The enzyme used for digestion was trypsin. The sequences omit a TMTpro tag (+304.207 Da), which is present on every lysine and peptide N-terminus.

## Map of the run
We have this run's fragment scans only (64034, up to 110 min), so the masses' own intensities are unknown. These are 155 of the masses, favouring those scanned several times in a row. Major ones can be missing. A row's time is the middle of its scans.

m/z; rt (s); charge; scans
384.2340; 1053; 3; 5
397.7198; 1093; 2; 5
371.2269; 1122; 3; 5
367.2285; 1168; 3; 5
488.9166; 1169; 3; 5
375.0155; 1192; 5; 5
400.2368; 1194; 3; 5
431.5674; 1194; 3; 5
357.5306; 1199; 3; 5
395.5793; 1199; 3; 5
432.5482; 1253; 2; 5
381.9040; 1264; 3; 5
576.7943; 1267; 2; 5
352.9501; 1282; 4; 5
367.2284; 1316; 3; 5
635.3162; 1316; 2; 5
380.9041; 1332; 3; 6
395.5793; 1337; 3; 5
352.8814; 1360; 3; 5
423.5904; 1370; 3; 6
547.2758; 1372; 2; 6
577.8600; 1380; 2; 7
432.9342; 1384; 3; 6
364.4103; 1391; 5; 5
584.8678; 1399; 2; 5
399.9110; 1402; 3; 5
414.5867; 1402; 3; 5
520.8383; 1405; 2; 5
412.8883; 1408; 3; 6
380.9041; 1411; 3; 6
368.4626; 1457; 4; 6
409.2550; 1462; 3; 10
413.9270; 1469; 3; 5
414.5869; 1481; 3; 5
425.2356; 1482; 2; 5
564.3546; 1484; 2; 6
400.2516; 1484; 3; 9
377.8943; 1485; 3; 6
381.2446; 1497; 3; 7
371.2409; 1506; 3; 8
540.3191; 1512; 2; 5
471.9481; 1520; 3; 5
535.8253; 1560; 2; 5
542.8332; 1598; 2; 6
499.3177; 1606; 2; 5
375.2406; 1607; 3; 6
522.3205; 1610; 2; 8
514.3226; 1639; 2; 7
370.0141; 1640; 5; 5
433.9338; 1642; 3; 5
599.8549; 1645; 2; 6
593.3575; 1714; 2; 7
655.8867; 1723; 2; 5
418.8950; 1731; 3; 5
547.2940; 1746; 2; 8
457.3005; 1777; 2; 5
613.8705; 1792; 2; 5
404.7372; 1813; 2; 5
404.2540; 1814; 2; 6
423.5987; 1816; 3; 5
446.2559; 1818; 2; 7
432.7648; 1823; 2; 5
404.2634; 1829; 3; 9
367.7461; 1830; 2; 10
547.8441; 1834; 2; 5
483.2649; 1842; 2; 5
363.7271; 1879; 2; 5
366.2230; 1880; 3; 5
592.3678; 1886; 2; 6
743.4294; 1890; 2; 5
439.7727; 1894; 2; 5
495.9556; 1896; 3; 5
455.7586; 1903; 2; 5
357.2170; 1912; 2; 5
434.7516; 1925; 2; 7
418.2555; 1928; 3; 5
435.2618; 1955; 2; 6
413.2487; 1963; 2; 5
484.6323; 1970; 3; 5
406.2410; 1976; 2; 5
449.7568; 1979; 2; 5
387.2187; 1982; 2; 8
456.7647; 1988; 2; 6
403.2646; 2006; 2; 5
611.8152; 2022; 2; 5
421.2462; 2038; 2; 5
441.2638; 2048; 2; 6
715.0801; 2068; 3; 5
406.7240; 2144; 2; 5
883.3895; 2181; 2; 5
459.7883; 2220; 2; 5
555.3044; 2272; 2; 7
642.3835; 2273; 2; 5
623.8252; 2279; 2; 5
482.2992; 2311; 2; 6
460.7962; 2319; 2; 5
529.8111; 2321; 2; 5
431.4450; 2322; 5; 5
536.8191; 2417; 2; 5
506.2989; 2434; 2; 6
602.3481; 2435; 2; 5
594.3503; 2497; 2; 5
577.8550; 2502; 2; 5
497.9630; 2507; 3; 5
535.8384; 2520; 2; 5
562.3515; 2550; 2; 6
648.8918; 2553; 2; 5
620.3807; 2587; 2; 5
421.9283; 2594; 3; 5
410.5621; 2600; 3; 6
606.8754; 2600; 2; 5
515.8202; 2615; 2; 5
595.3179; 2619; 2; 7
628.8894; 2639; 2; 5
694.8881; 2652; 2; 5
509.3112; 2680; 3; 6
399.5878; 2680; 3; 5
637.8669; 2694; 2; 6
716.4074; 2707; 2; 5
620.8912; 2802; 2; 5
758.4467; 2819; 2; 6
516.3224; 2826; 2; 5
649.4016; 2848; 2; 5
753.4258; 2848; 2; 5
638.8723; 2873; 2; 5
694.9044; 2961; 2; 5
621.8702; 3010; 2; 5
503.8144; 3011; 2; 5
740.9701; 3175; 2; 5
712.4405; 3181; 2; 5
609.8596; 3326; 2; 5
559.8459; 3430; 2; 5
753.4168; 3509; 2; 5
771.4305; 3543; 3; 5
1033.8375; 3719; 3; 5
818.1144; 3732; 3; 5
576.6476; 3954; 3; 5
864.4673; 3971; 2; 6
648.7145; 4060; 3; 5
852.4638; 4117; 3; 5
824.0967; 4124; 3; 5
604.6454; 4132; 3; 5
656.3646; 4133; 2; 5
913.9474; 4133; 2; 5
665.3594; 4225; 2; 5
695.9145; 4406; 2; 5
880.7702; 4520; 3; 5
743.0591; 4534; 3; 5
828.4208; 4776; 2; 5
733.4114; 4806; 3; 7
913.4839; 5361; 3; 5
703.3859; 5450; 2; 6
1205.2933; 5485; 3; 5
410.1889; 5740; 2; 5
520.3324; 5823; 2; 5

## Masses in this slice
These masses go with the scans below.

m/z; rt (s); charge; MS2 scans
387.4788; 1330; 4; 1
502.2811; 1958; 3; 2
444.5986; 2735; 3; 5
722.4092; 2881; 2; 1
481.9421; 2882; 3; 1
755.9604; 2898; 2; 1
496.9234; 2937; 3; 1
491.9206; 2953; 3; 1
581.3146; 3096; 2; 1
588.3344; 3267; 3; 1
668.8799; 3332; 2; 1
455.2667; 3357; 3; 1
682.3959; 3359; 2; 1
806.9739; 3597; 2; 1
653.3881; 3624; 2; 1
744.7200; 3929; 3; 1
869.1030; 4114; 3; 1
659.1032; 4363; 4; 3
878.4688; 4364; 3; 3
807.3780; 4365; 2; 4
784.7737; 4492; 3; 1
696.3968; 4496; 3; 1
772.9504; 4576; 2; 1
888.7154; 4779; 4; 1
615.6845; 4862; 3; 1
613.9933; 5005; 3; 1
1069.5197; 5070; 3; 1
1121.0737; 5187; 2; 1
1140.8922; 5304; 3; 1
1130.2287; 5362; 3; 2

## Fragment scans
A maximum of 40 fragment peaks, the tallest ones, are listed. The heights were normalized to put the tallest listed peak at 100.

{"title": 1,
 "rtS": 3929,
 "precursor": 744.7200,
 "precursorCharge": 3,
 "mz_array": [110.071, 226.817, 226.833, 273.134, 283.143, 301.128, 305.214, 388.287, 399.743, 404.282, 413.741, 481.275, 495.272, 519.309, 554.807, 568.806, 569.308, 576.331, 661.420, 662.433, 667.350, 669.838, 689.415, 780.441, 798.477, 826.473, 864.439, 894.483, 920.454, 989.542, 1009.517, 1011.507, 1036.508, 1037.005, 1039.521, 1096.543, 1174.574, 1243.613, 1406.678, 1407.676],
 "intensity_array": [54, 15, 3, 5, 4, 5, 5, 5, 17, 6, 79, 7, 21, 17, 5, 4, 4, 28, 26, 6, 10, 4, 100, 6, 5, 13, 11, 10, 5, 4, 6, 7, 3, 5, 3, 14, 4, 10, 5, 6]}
Sequence: VDGLHYFSDNKDVD
Conf.: 99%
Annotated peaks:
* 110.071 = H immonium
* 273.134 = int HY-CO
* 301.128 = int HY
* 305.214 = intact tag
* 404.282 = b1
* 413.741 = b5^2
* 495.272 = b6^2
* 519.309 = b2
* 568.806 = b7^2
* 569.308 = b7^2 iso1
* 576.331 = b3
* 661.420 = a4
* 669.838 = b9^2
* 689.415 = b4
* 780.441 = y4
* 798.477 = a5
* 826.473 = b5
* 894.483 = y5
* 989.542 = b6
* 1009.517 = y6
* 1096.543 = y7
* 1243.613 = y8
* 1406.678 = y9
* 1407.676 = y9 iso1

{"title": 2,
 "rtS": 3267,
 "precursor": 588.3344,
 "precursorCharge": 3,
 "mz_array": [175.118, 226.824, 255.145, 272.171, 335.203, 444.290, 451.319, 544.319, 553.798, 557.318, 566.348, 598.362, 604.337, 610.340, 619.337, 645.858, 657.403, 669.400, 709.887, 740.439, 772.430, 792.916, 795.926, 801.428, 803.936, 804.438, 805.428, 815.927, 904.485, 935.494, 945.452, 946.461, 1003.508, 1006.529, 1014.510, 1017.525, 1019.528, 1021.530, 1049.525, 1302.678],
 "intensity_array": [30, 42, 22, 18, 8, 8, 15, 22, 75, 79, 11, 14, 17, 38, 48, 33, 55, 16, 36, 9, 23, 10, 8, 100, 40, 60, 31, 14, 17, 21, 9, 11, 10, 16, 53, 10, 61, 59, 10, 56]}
Sequence: RPGAAAYDLAQVAR
Conf.: 99%
Annotated peaks:
* 175.118 = y1
* 335.203 = b4-NH3^2
* 544.319 = y5
* 553.798 = b8^2
* 598.362 = b3-NH3
* 610.340 = b9^2
* 645.858 = b10^2
* 657.403 = y6
* 669.400 = b4-NH3
* 709.887 = b11^2
* 740.439 = b5-NH3
* 772.430 = y7
* 935.494 = y8
* 1006.529 = y9
* 1302.678 = y13

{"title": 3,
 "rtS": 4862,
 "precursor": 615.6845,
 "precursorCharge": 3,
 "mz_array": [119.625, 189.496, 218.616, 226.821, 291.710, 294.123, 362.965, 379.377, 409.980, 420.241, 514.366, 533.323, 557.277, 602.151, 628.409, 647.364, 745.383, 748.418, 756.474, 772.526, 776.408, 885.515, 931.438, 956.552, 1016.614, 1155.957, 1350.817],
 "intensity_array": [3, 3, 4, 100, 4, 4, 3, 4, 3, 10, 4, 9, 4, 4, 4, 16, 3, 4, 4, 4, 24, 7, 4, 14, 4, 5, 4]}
Sequence: DLNELAEQNLILR
Conf.: 99%
Annotated peaks:
* 420.241 = b1
* 514.366 = y4
* 533.323 = b2
* 628.409 = y5
* 647.364 = b3
* 748.418 = a4
* 756.474 = y6
* 776.408 = b4
* 885.515 = y7
* 956.552 = y8

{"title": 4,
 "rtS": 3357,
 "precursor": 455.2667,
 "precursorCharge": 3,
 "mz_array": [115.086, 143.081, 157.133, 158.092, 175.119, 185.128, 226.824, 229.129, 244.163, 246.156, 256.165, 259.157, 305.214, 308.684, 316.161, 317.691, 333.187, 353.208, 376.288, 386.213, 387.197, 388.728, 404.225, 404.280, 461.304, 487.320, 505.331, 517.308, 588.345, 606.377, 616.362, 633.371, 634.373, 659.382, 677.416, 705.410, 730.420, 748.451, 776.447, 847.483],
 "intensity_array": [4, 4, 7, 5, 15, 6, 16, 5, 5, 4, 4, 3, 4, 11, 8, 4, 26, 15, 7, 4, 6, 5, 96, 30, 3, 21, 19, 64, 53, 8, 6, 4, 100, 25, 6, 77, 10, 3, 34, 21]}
Sequence: VTEAAALASAR
Conf.: 99%
Annotated peaks:
* 115.086 = int AA-CO
* 143.081 = int AA
* 157.133 = int AL-CO
* 158.092 = y1-NH3
* 175.119 = y1
* 185.128 = int AL
* 229.129 = y2-NH3
* 246.156 = y2
* 256.165 = int AAL
* 259.157 = y5^2
* 305.214 = intact tag
* 316.161 = y3-NH3
* 333.187 = y3
* 376.288 = a1
* 386.213 = y4-H2O
* 387.197 = y4-NH3
* 404.225 = y4
* 404.280 = b1
* 487.320 = b2-H2O
* 505.331 = b2
* 517.308 = y5
* 588.345 = y6
* 606.377 = a3
* 616.362 = b3-H2O
* 634.373 = b3
* 659.382 = y7
* 677.416 = a4
* 705.410 = b4
* 730.420 = y8
* 748.451 = a5
* 776.447 = b5
* 847.483 = b6

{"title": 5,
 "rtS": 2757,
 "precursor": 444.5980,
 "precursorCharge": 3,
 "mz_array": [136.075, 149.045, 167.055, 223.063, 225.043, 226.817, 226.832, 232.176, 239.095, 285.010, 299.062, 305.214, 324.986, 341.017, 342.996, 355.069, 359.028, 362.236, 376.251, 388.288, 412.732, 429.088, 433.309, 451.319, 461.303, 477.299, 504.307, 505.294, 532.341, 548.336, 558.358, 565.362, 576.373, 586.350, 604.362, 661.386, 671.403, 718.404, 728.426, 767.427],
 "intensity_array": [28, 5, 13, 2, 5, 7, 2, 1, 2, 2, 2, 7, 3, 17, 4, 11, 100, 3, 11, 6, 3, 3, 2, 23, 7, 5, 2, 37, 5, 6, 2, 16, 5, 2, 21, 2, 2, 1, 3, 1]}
Sequence: GVAEGYK
Conf.: 99%
Annotated peaks:
* 136.075 = Y immonium
* 305.214 = intact tag
* 362.236 = b1
* 433.309 = a2
* 451.319 = y1
* 461.303 = b2
* 532.341 = b3
* 661.386 = b4
* 671.403 = y3
* 718.404 = b5

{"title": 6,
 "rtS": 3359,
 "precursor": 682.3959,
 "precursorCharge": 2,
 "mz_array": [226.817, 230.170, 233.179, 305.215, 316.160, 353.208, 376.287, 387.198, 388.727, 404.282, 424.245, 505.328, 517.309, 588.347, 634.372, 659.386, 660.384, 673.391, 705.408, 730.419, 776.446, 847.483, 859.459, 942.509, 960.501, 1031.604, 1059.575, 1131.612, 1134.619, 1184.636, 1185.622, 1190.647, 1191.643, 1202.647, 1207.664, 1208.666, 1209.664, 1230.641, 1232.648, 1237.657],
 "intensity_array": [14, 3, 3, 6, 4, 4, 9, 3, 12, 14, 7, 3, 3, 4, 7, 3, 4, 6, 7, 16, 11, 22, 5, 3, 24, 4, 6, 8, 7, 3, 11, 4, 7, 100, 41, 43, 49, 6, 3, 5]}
The same neutral mass as scan 4, at another charge and at about the same time. Recurring here: scan 4's b3, b4, b5, b6, y5, y6, y7 and y8.
Sequence: VTEAAALASAR
Conf.: 99%
Annotated peaks:
* 305.215 = intact tag
* 316.160 = y3-NH3
* 376.287 = a1
* 387.198 = y4-NH3
* 404.282 = b1
* 505.328 = b2
* 517.309 = y5
* 588.347 = y6
* 634.372 = b3
* 659.386 = y7
* 673.391 = precursor-H2O^2
* 705.408 = b4
* 730.419 = y8
* 776.446 = b5
* 847.483 = b6
* 859.459 = y9
* 942.509 = y10-H2O
* 960.501 = y10
* 1031.604 = b8

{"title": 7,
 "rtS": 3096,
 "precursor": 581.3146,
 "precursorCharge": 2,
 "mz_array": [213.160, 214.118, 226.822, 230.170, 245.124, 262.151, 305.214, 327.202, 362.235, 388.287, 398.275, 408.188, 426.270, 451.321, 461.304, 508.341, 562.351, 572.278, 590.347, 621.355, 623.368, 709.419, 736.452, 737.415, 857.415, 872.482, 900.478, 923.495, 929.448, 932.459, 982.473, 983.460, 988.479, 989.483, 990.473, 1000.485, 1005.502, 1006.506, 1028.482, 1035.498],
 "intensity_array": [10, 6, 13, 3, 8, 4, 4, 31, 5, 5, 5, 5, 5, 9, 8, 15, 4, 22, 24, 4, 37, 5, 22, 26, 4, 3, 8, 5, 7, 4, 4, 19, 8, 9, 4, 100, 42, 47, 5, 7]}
Sequence: GVEFYSR
Conf.: 98%
Annotated peaks:
* 245.124 = y2-NH3
* 262.151 = y2
* 305.214 = intact tag
* 362.235 = b1
* 408.188 = y3-NH3
* 461.304 = b2
* 562.351 = a3
* 572.278 = y4
* 590.347 = b3
* 709.419 = a4
* 737.415 = b4
* 872.482 = a5
* 900.478 = b5

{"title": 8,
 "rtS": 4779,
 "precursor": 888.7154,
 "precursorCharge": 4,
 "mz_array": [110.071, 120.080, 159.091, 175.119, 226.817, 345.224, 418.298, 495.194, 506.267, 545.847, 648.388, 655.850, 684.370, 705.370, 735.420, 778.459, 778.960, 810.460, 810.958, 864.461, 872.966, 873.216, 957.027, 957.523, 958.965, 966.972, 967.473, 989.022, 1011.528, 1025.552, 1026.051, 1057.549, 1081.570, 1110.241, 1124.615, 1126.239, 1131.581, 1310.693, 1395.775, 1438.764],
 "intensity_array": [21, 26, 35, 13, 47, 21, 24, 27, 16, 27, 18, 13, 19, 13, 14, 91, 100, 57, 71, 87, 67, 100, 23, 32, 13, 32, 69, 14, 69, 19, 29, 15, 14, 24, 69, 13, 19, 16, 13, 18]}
Sequence: ITESEFLWQHNQDPM[Oxidation]AVDKLAEGIR
Conf.: 99%
Annotated peaks:
* 110.071 = H immonium
* 120.080 = F immonium
* 159.091 = W immonium
* 175.119 = y1
* 345.224 = y3
* 418.298 = b1
* 495.194 = int HNQD
* 545.847 = y7^2
* 648.388 = b3
* 705.370 = y16^3
* 735.420 = b4
* 778.459 = y12-CH4SO^2
* 778.960 = y12-CH4SO^2 iso1
* 810.460 = y12^2
* 810.958 = y12^2 iso1
* 864.461 = b5
* 957.027 = y15-CH4SO^2
* 957.523 = y15-CH4SO^2 iso1
* 966.972 = b13^2
* 967.473 = b13^2 iso1
* 989.022 = y15^2
* 1011.528 = b6
* 1025.552 = y16-CH4SO^2
* 1026.051 = y16-CH4SO^2 iso1
* 1057.549 = y16^2
* 1124.615 = b7
* 1310.693 = b8

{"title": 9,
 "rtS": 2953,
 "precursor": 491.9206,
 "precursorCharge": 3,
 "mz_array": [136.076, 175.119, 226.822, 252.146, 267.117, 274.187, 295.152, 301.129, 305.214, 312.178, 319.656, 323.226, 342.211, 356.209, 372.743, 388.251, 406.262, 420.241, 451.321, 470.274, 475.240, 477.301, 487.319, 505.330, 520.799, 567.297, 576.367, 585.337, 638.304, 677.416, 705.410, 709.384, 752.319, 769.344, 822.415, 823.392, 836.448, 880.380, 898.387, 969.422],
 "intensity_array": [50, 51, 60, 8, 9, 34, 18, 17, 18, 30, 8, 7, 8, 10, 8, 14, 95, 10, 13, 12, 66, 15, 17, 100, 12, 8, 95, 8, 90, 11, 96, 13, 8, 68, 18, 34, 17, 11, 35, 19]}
Sequence: TVAEMYYHR
Conf.: 99%
Annotated peaks:
* 136.076 = Y immonium
* 175.119 = y1
* 295.152 = y2-NH3
* 301.129 = int YH
* 305.214 = intact tag
* 312.178 = y2
* 319.656 = y4^2
* 406.262 = b1
* 475.240 = y3
* 487.319 = b2-H2O
* 505.330 = b2
* 576.367 = b3
* 638.304 = y4
* 677.416 = a4
* 705.410 = b4
* 752.319 = y5-NH3
* 769.344 = y5
* 836.448 = b5
* 880.380 = y6-H2O
* 898.387 = y6
* 969.422 = y7

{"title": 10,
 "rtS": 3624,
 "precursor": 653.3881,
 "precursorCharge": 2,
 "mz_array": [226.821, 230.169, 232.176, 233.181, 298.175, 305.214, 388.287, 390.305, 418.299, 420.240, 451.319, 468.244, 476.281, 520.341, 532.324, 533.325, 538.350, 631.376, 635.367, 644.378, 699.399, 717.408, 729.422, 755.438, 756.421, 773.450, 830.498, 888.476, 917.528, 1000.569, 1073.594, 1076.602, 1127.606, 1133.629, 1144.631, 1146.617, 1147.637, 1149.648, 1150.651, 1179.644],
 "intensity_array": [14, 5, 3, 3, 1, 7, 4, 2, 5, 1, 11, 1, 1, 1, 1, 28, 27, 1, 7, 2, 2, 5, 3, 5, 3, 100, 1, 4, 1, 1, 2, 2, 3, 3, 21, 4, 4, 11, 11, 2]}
Sequence: IDPSISTIR
Conf.: 99%
Annotated peaks:
* 298.175 = int PSI
* 305.214 = intact tag
* 390.305 = a1
* 418.299 = b1
* 476.281 = y4
* 533.325 = b2
* 644.378 = precursor-H2O^2
* 699.399 = b4-H2O
* 717.408 = b4
* 755.438 = y7-H2O
* 756.421 = y7-NH3
* 773.450 = y7
* 830.498 = b5
* 888.476 = y8
* 917.528 = b6
* 1000.569 = b7-H2O

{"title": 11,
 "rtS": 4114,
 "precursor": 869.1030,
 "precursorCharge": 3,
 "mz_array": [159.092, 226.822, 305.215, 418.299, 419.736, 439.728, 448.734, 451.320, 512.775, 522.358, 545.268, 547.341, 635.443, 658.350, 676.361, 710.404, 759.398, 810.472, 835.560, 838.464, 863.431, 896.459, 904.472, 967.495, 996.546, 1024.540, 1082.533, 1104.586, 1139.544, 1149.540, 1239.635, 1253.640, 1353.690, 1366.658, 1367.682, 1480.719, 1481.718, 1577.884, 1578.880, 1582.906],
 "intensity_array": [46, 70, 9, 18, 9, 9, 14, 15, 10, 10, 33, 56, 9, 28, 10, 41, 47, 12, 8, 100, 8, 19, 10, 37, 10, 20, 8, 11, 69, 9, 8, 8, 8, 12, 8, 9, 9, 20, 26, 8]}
Sequence: LEYQWTNNIGDAHTIGTRPD
Conf.: 99%
Annotated peaks:
* 159.092 = W immonium
* 305.215 = intact tag
* 418.299 = b1
* 439.728 = y8-H2O^2
* 448.734 = y8^2
* 545.268 = y5
* 547.341 = b2
* 658.350 = y6
* 710.404 = b3
* 759.398 = y7
* 810.472 = a4
* 838.464 = b4
* 863.431 = precursor-NH3^3
* 896.459 = y8
* 967.495 = y9
* 996.546 = a5
* 1024.540 = b5
* 1082.533 = y10
* 1139.544 = y11
* 1239.635 = b7
* 1480.719 = y14
* 1481.718 = y14 iso1

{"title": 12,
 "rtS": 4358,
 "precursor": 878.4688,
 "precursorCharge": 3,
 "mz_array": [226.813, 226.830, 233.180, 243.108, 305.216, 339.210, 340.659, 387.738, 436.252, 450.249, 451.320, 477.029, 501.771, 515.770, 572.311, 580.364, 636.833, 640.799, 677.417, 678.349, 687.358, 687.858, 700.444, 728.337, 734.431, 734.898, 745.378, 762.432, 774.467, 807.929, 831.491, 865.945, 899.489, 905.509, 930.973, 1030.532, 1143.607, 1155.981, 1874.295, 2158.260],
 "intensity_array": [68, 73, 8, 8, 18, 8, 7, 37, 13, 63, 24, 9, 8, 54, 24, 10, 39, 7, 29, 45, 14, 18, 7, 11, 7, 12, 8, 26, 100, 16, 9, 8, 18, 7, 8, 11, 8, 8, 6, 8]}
Sequence: TVQEHMIETLQNMPPEK
Conf.: 99%
Annotated peaks:
* 243.108 = int QN
* 305.216 = intact tag
* 339.210 = y3^2
* 387.738 = y4^2
* 450.249 = b5^2
* 451.320 = y1
* 501.771 = y6-NH3^2
* 515.770 = b6^2
* 572.311 = b7^2
* 580.364 = y2
* 636.833 = b8^2
* 677.417 = y3
* 678.349 = b9-H2O^2
* 687.358 = b9^2
* 687.858 = b9^2 iso1
* 734.898 = b10-H2O^2
* 762.432 = b4
* 774.467 = y4
* 807.929 = b11^2
* 899.489 = b5
* 905.509 = y5
* 1030.532 = b6
* 1143.607 = b7

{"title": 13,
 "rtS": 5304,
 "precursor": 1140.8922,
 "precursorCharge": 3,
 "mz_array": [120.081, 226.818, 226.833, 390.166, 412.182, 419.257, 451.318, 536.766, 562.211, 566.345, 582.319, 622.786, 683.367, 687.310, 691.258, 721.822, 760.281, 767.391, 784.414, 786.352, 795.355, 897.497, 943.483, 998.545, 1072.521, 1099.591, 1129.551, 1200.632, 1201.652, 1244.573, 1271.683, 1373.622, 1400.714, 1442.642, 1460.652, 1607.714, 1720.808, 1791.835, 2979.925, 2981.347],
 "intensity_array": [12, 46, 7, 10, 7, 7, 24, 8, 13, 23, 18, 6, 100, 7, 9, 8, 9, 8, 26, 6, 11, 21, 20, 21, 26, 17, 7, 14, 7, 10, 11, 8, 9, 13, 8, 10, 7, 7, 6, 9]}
Sequence: NYTPYEGDESFLAGATEATTTLW[Dioxidation]DK
Conf.: 90%
Annotated peaks:
* 120.081 = F immonium
* 390.166 = int PYE
* 419.257 = b1
* 451.318 = y1
* 562.211 = int PYEGD
* 566.345 = y2
* 582.319 = b2
* 683.367 = b3
* 691.258 = int PYEGDE
* 767.391 = y3-NH3
* 784.414 = y3
* 897.497 = y4
* 943.483 = b5
* 998.545 = y5
* 1072.521 = b6
* 1099.591 = y6
* 1129.551 = b7
* 1200.632 = y7
* 1244.573 = b8
* 1271.683 = y8
* 1373.622 = b9
* 1400.714 = y9
* 1442.642 = b10-H2O
* 1460.652 = b10
* 1607.714 = b11
* 1720.808 = b12
* 1791.835 = b13

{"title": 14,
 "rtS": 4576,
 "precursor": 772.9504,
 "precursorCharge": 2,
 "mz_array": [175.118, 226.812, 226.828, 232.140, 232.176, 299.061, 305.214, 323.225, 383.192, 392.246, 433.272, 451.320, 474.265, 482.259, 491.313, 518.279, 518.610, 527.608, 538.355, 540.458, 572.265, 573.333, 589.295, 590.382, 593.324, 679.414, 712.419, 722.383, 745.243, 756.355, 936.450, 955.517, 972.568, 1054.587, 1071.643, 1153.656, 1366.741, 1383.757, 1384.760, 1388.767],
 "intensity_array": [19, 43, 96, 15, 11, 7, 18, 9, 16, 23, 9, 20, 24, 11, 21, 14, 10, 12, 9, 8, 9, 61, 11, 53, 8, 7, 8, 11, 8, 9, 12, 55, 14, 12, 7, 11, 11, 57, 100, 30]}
Sequence: SVVPVADVLQ[Deamidated]GR
Conf.: 98%
Annotated peaks:
* 175.118 = y1
* 232.140 = y2
* 305.214 = intact tag
* 383.192 = int PVAD
* 392.246 = b1
* 474.265 = y4
* 482.259 = int PVADV
* 491.313 = b2
* 573.333 = y5
* 590.382 = b3
* 955.517 = y9
* 972.568 = b7
* 1054.587 = y10
* 1071.643 = b8
* 1153.656 = y11

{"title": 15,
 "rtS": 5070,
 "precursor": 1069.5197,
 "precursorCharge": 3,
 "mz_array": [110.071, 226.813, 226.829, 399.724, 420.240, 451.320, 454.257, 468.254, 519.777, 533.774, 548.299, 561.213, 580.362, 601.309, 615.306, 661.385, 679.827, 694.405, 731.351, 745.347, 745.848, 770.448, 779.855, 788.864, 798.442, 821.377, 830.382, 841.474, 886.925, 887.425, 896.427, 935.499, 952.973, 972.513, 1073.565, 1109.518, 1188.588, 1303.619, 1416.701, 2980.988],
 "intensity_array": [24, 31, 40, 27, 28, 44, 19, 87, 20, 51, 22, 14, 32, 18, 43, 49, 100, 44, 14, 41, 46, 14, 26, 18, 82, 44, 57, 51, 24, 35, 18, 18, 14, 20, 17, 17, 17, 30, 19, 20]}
Sequence: DAGIHHMYEMSTLIDDTMFNEK
Conf.: 99%
Annotated peaks:
* 110.071 = H immonium
* 399.724 = b5^2
* 420.240 = b1
* 451.320 = y1
* 468.254 = b6^2
* 533.774 = b7^2
* 548.299 = b3
* 561.213 = int HMYE
* 580.362 = y2
* 615.306 = b8^2
* 661.385 = b4
* 679.827 = b9^2
* 694.405 = y3
* 745.347 = b10^2
* 745.848 = b10^2 iso1
* 770.448 = a5
* 779.855 = b11-H2O^2
* 788.864 = b11^2
* 798.442 = b5
* 830.382 = b12-H2O^2
* 841.474 = y4
* 886.925 = b13-H2O^2
* 887.425 = b13-H2O^2 iso1
* 935.499 = b6
* 972.513 = y5
* 1073.565 = y6
* 1188.588 = y7
* 1303.619 = y8
* 1416.701 = y9

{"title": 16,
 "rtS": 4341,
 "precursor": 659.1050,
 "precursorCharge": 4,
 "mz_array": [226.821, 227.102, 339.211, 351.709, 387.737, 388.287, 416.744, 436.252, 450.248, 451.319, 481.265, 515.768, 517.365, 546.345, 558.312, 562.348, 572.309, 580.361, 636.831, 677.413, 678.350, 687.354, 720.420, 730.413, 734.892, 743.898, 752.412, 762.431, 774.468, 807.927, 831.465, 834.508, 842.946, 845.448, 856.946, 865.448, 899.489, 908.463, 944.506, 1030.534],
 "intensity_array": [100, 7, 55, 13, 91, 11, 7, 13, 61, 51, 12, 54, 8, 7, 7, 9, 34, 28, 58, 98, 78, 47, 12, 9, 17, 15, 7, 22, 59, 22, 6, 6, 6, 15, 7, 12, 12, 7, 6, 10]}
The same neutral mass as scan 12, at another charge and at about the same time. Shared peaks include scan 12's b9^2, b11^2, y1, y2, y3, y3^2, y4 and y4^2.
Sequence: TVQEHMIETLQNMPPEK
Conf.: 99%
Annotated peaks:
* 227.102 = int PE
* 339.211 = y3^2
* 387.737 = y4^2
* 450.248 = b5^2
* 451.319 = y1
* 515.768 = b6^2
* 562.348 = y2-H2O
* 572.309 = b7^2
* 580.361 = y2
* 636.831 = b8^2
* 677.413 = y3
* 678.350 = b9-H2O^2
* 687.354 = b9^2
* 734.892 = b10-H2O^2
* 743.898 = b10^2
* 762.431 = b4
* 774.468 = y4
* 807.927 = b11^2
* 899.489 = b5
* 1030.534 = b6

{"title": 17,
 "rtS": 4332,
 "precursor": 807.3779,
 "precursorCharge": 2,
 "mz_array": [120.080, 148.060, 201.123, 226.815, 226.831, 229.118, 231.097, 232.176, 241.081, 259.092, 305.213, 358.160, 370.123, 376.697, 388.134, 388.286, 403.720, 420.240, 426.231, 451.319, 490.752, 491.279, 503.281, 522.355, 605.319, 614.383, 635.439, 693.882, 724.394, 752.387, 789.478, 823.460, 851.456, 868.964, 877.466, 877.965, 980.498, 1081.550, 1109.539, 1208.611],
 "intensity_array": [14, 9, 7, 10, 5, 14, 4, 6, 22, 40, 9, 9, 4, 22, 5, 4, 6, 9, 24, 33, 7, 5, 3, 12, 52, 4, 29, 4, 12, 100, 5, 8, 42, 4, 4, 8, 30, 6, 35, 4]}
Sequence: DANFVEEVEEE
Conf.: 99%
Annotated peaks:
* 120.080 = F immonium
* 148.060 = y1
* 201.123 = int VE-CO
* 229.118 = int VE
* 259.092 = y2-H2O
* 305.213 = intact tag
* 358.160 = int VEE
* 388.134 = y3-H2O
* 420.240 = b1
* 491.279 = b2
* 605.319 = b3
* 724.394 = a4
* 752.387 = b4
* 823.460 = a5
* 851.456 = b5
* 980.498 = b6
* 1081.550 = a7
* 1109.539 = b7
* 1208.611 = b8

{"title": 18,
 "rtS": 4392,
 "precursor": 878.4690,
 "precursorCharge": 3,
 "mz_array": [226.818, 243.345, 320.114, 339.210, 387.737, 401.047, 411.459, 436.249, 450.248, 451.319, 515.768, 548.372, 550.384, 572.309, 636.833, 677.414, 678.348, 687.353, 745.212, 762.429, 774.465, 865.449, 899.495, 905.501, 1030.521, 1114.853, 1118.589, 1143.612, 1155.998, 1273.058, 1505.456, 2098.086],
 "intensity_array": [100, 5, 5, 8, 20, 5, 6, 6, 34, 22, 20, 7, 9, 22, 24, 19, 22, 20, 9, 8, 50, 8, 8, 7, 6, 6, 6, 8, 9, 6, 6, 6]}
The same precursor as scan 12. Shared peaks include that scan's b8^2, b9^2, y1, y3, y3^2, y4, y4^2 and y5.
Sequence: TVQEHMIETLQNMPPEK
Conf.: 99%
Annotated peaks:
* 339.210 = y3^2
* 387.737 = y4^2
* 450.248 = b5^2
* 451.319 = y1
* 515.768 = b6^2
* 572.309 = b7^2
* 636.833 = b8^2
* 677.414 = y3
* 678.348 = b9-H2O^2
* 687.353 = b9^2
* 762.429 = b4
* 774.465 = y4
* 899.495 = b5
* 905.501 = y5
* 1030.521 = b6
* 1143.612 = b7

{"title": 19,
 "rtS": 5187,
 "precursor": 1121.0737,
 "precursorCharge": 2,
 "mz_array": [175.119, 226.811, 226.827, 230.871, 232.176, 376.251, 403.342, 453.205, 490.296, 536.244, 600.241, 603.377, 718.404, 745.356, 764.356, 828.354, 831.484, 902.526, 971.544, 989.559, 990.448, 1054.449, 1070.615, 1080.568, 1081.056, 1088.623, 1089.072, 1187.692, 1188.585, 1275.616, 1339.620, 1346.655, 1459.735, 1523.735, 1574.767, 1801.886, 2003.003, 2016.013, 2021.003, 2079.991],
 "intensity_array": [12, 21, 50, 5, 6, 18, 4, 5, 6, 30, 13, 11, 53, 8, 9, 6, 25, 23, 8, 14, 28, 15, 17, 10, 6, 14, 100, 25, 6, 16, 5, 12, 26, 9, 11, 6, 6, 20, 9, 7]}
Sequence: ANLDLASVVPELDM[Oxidation]YDR
Conf.: 99%
Annotated peaks:
* 175.119 = y1
* 376.251 = b1
* 453.205 = y3
* 490.296 = b2
* 536.244 = y4-CH4SO
* 600.241 = y4
* 603.377 = b3
* 718.404 = b4
* 764.356 = y6-CH4SO
* 828.354 = y6
* 831.484 = b5
* 902.526 = b6
* 971.544 = b7-H2O
* 989.559 = b7
* 990.448 = y8-CH4SO
* 1054.449 = y8
* 1070.615 = b8-H2O
* 1088.623 = b8
* 1089.072 = precursor-CH4SO^2
* 1187.692 = b9
* 1188.585 = y10-CH4SO
* 1275.616 = y11-CH4SO
* 1339.620 = y11
* 1346.655 = y12-CH4SO
* 1459.735 = y13-CH4SO
* 1523.735 = y13
* 1574.767 = y14-CH4SO
* 1801.886 = y16-CH4SO

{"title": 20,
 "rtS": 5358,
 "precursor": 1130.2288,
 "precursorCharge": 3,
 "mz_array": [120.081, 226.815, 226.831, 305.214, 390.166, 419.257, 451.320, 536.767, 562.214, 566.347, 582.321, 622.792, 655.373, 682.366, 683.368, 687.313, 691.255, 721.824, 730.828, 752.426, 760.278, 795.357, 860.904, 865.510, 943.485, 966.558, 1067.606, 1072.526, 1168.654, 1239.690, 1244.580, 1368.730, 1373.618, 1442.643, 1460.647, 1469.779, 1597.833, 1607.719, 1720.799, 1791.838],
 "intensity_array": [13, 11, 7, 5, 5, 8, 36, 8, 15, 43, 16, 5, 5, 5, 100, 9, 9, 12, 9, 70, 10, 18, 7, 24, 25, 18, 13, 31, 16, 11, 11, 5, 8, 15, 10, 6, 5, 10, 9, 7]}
Compared with scan 13, this peptide measures about 31.99 Da lighter. The peaks in common include that scan's b8, b9, b10, b11, b12, b13, y1 and y2. Shifted by that mass: scan 13's y3 to 752.426, y4 to 865.510, y5 to 966.558, y6 to 1067.606, y7 to 1168.654.
Sequence: NYTPYEGDESFLAGATEATTTLWDK
Conf.: 99%
Annotated peaks:
* 120.081 = F immonium
* 305.214 = intact tag
* 390.166 = int PYE
* 419.257 = b1
* 451.320 = y1
* 562.214 = int PYEGD
* 566.347 = y2
* 582.321 = b2
* 655.373 = a3
* 683.368 = b3
* 691.255 = int PYEGDE
* 752.426 = y3
* 865.510 = y4
* 943.485 = b5
* 966.558 = y5
* 1067.606 = y6
* 1072.526 = b6
* 1168.654 = y7
* 1239.690 = y8
* 1244.580 = b8
* 1368.730 = y9
* 1373.618 = b9
* 1442.643 = b10-H2O
* 1460.647 = b10
* 1469.779 = y10
* 1597.833 = y12
* 1607.719 = b11
* 1720.799 = b12
* 1791.838 = b13

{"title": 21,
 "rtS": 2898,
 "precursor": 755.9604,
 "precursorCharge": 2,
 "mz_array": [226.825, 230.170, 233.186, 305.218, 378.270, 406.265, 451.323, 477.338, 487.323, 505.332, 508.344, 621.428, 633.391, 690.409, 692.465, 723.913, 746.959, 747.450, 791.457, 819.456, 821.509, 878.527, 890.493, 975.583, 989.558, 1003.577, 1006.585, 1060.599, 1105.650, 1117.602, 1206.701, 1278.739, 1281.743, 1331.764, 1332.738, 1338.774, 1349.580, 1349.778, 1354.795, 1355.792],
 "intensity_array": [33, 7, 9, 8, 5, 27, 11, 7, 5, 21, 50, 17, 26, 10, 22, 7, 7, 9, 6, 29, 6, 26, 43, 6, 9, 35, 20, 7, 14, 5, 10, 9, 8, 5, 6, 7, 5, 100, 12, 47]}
Sequence: TVQGEAIGK
Conf.: 99%
Annotated peaks:
* 378.270 = a1
* 406.265 = b1
* 451.323 = y1
* 477.338 = a2
* 487.323 = b2-H2O
* 505.332 = b2
* 508.344 = y2
* 621.428 = y3
* 633.391 = b3
* 690.409 = b4
* 692.465 = y4
* 746.959 = precursor-H2O^2
* 747.450 = precursor-NH3^2
* 791.457 = a5
* 819.456 = b5
* 821.509 = y5
* 878.527 = y6
* 890.493 = b6
* 975.583 = a7
* 989.558 = y7-NH3
* 1003.577 = b7
* 1006.585 = y7
* 1060.599 = b8
* 1105.650 = y8

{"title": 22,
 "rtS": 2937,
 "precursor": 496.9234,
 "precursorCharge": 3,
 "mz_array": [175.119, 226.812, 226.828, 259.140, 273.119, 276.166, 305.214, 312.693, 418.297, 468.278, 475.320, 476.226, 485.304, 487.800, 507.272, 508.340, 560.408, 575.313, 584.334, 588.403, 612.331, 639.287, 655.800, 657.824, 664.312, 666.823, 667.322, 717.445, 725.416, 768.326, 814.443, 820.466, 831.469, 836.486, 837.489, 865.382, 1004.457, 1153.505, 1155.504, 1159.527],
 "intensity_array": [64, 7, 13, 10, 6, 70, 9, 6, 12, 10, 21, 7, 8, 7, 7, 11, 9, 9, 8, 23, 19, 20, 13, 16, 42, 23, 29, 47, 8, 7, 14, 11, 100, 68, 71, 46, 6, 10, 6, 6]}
Sequence: YRPEYWDR
Conf.: 99%
Annotated peaks:
* 175.119 = y1
* 273.119 = y2-NH3
* 305.214 = intact tag
* 312.693 = b2^2
* 468.278 = b1
* 476.226 = y3
* 507.272 = b5^2
* 639.287 = y4
* 657.824 = b7^2
* 768.326 = y5
* 865.382 = y6
* 1004.457 = y7-NH3

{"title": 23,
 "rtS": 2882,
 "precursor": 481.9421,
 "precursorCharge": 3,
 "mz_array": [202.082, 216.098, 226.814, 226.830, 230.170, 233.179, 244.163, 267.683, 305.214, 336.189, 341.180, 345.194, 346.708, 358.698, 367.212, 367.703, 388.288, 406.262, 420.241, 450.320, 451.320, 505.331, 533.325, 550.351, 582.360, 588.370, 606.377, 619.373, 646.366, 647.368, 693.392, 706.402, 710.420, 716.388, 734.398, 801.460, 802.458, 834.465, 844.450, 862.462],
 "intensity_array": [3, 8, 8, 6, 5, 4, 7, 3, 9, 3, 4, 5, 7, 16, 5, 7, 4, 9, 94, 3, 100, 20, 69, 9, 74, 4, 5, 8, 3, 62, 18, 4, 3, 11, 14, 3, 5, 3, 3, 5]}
Sequence: DLNSQMK
Conf.: 99%
Annotated peaks:
* 202.082 = int NS
* 216.098 = int SQ
* 305.214 = intact tag
* 420.241 = b1
* 451.320 = y1
* 505.331 = a2
* 533.325 = b2
* 582.360 = y2
* 619.373 = a3
* 647.368 = b3
* 693.392 = y3-NH3
* 706.402 = a4
* 710.420 = y3
* 716.388 = b4-H2O
* 734.398 = b4
* 834.465 = a5
* 844.450 = b5-H2O
* 862.462 = b5

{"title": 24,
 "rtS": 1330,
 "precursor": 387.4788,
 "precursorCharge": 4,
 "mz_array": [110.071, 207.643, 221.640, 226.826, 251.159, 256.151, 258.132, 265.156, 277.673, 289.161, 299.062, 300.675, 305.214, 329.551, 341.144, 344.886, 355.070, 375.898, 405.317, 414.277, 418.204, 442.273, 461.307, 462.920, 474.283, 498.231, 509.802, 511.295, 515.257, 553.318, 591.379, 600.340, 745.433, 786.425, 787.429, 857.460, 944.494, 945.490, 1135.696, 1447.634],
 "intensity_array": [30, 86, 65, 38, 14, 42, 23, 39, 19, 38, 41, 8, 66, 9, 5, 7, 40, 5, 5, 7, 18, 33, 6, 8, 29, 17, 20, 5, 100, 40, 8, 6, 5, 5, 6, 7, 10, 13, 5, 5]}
Sequence: HSAKPENR
Conf.: 99%
Annotated peaks:
* 110.071 = H immonium
* 221.640 = b1^2
* 256.151 = b2-H2O^2
* 258.132 = y4^2
* 265.156 = b2^2
* 289.161 = y2
* 300.675 = b3^2
* 305.214 = intact tag
* 341.144 = int PEN
* 344.886 = b4^3
* 414.277 = a1
* 418.204 = y3
* 442.273 = b1
* 474.283 = y5^2
* 498.231 = y4-NH3
* 509.802 = y6^2
* 511.295 = b2-H2O
* 515.257 = y4
* 553.318 = y7^2
* 591.379 = int SAK
* 600.340 = b3

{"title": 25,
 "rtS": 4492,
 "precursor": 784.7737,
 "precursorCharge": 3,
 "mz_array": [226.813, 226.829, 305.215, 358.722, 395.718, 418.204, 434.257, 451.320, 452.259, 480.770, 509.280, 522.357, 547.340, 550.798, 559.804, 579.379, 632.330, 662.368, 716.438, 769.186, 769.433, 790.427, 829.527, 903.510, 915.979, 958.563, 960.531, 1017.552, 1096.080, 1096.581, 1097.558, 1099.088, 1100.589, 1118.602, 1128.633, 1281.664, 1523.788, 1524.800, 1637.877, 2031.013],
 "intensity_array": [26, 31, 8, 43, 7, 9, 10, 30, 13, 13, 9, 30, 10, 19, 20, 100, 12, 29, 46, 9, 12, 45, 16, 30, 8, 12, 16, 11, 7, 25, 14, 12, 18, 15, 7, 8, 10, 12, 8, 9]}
Sequence: ELDQLGGTYLELHGAK
Conf.: 99%
Annotated peaks:
* 305.215 = intact tag
* 358.722 = y4^2
* 434.257 = b1
* 451.320 = y1
* 522.357 = y2
* 547.340 = b2
* 579.379 = y3
* 662.368 = b3
* 716.438 = y4
* 790.427 = b4
* 829.527 = y5
* 903.510 = b5
* 915.979 = b14^2
* 958.563 = y6
* 960.531 = b6
* 1017.552 = b7
* 1100.589 = b8-H2O
* 1118.602 = b8
* 1281.664 = b9
* 1523.788 = b11
* 1524.800 = b11 iso1

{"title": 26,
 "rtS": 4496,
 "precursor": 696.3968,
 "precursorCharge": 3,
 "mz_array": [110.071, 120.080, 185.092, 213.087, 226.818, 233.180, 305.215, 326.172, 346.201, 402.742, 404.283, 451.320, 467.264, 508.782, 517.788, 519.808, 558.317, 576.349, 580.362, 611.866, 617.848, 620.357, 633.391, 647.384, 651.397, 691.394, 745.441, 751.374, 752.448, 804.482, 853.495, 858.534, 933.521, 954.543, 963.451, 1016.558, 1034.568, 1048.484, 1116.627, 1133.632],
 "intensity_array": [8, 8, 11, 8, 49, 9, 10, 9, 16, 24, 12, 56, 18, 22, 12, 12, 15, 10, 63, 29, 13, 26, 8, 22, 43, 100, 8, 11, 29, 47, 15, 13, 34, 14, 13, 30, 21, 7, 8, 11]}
Sequence: VSQ[Deamidated]ALETVTTTAEK
Conf.: 95%
Annotated peaks:
* 305.215 = intact tag
* 404.283 = b1
* 451.320 = y1
* 580.362 = y2
* 620.357 = b3
* 633.391 = y3-H2O
* 651.397 = y3
* 691.394 = b4
* 752.448 = y4
* 804.482 = b5
* 853.495 = y5
* 933.521 = b6
* 954.543 = y6
* 1016.558 = b7-H2O
* 1034.568 = b7
* 1133.632 = b8

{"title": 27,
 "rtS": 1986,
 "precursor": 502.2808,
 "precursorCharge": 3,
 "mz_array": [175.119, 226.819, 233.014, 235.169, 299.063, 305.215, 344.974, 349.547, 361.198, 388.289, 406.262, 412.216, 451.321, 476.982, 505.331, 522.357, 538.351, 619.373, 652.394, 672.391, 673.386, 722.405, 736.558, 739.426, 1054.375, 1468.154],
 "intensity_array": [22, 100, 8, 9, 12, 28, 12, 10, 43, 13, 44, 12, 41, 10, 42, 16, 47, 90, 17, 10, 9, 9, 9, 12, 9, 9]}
Sequence: TVNM[Oxidation]SNSK
Conf.: 99%
Annotated peaks:
* 305.215 = intact tag
* 406.262 = b1
* 451.321 = y1
* 505.331 = b2
* 538.351 = y2
* 619.373 = b3
* 652.394 = y3
* 722.405 = y4-NH3
* 739.426 = y4

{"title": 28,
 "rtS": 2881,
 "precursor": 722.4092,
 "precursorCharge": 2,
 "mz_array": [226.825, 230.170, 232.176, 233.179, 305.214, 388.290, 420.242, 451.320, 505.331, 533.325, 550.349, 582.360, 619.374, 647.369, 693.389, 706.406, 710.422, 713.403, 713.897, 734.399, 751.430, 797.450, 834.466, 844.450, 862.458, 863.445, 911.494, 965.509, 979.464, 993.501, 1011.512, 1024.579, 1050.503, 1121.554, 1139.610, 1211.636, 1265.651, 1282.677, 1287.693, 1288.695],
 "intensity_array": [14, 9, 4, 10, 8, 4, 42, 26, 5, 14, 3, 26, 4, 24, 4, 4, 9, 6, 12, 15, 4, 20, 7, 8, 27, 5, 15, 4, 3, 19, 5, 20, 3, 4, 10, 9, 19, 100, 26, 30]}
Same neutral mass as scan 23, at another charge and at about the same time. The peaks in common include scan 23's b1, b2, b3, b4, b5, y1, y2 and y3.
Sequence: DLNSQMK
Conf.: 99%
Annotated peaks:
* 305.214 = intact tag
* 420.242 = b1
* 451.320 = y1
* 505.331 = a2
* 533.325 = b2
* 582.360 = y2
* 619.374 = a3
* 647.369 = b3
* 693.389 = y3-NH3
* 706.406 = a4
* 710.422 = y3
* 713.403 = precursor-H2O^2
* 713.897 = precursor-NH3^2
* 734.399 = b4
* 797.450 = y4
* 834.466 = a5
* 844.450 = b5-H2O
* 862.458 = b5
* 911.494 = y5
* 965.509 = a6
* 993.501 = b6
* 1024.579 = y6

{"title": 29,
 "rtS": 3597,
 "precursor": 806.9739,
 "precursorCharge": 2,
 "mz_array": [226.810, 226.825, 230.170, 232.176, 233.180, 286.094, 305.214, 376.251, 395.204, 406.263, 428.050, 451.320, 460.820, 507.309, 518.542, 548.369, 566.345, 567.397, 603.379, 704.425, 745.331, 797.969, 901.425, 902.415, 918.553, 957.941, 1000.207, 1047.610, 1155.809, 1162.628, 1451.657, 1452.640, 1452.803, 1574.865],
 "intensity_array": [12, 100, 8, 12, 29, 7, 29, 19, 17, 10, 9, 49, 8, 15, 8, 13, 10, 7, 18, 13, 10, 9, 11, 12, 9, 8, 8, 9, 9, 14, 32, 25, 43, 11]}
Sequence: AGGITTLEDK
Conf.: 99%
Annotated peaks:
* 305.214 = intact tag
* 376.251 = b1
* 451.320 = y1
* 566.345 = y2
* 603.379 = b4
* 704.425 = b5
* 797.969 = precursor-H2O^2
* 918.553 = b7
* 1162.628 = b9

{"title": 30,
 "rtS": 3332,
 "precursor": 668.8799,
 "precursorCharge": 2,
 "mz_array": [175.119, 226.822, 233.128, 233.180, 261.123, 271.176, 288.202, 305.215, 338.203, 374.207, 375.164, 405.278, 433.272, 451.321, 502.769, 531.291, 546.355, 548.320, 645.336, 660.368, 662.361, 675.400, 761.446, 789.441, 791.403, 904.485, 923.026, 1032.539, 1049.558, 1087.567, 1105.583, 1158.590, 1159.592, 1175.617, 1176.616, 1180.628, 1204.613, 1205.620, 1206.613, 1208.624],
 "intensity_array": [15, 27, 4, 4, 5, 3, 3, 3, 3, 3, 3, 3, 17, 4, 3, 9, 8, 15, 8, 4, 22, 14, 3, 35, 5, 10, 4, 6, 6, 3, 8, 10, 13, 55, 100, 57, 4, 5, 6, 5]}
Sequence: QLENPYIR
Conf.: 99%
Annotated peaks:
* 175.119 = y1
* 271.176 = y2-NH3
* 288.202 = y2
* 305.215 = intact tag
* 374.207 = int PYI
* 375.164 = int NPY
* 405.278 = a1
* 433.272 = b1
* 531.291 = y4-NH3
* 546.355 = b2
* 548.320 = y4
* 645.336 = y5-NH3
* 660.368 = precursor-NH3^2
* 662.361 = y5
* 675.400 = b3
* 761.446 = a4
* 789.441 = b4
* 791.403 = y6
* 904.485 = y7
* 1032.539 = b6-NH3
* 1049.558 = b6

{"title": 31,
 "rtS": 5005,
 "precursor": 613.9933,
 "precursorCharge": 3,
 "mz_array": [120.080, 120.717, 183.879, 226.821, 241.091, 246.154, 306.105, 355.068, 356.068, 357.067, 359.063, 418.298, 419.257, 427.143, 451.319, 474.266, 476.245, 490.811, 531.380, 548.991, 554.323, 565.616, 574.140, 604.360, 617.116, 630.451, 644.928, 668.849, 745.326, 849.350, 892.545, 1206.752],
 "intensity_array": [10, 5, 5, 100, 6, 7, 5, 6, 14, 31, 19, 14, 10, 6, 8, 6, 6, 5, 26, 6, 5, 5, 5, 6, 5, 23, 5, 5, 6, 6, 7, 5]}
Sequence: LIVFDVDEETEAR
Conf.: 99%
Annotated peaks:
* 120.080 = F immonium
* 246.154 = y2
* 418.298 = b1
* 476.245 = y4
* 531.380 = b2
* 630.451 = b3
* 849.350 = y7
* 892.545 = b5

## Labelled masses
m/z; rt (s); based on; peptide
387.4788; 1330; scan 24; HSAKPENR
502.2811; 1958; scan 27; TVNM[Oxidation]SNSK
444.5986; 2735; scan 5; GVAEGYK
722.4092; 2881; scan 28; DLNSQMK
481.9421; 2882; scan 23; DLNSQMK
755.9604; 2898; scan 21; TVQGEAIGK
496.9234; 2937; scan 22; YRPEYWDR
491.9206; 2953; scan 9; TVAEMYYHR
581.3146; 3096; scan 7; GVEFYSR
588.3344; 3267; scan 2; RPGAAAYDLAQVAR
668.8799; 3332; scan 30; QLENPYIR
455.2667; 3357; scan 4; VTEAAALASAR
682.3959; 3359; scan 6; VTEAAALASAR
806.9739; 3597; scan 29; AGGITTLEDK
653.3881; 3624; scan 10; IDPSISTIR
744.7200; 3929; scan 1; VDGLHYFSDNKDVD
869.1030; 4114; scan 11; LEYQWTNNIGDAHTIGTRPD
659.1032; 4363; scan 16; TVQEHMIETLQNMPPEK
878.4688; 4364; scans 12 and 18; TVQEHMIETLQNMPPEK
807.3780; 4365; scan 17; DANFVEEVEEE
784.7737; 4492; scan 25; ELDQLGGTYLELHGAK
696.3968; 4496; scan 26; VSQ[Deamidated]ALETVTTTAEK
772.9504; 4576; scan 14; SVVPVADVLQ[Deamidated]GR
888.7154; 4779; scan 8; ITESEFLWQHNQDPM[Oxidation]AVDKLAEGIR
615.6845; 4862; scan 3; DLNELAEQNLILR
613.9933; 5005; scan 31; LIVFDVDEETEAR
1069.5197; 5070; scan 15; DAGIHHMYEMSTLIDDTMFNEK
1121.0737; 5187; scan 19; ANLDLASVVPELDM[Oxidation]YDR
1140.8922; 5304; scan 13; NYTPYEGDESFLAGATEATTTLW[Dioxidation]DK
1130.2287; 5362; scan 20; NYTPYEGDESFLAGATEATTTLWDK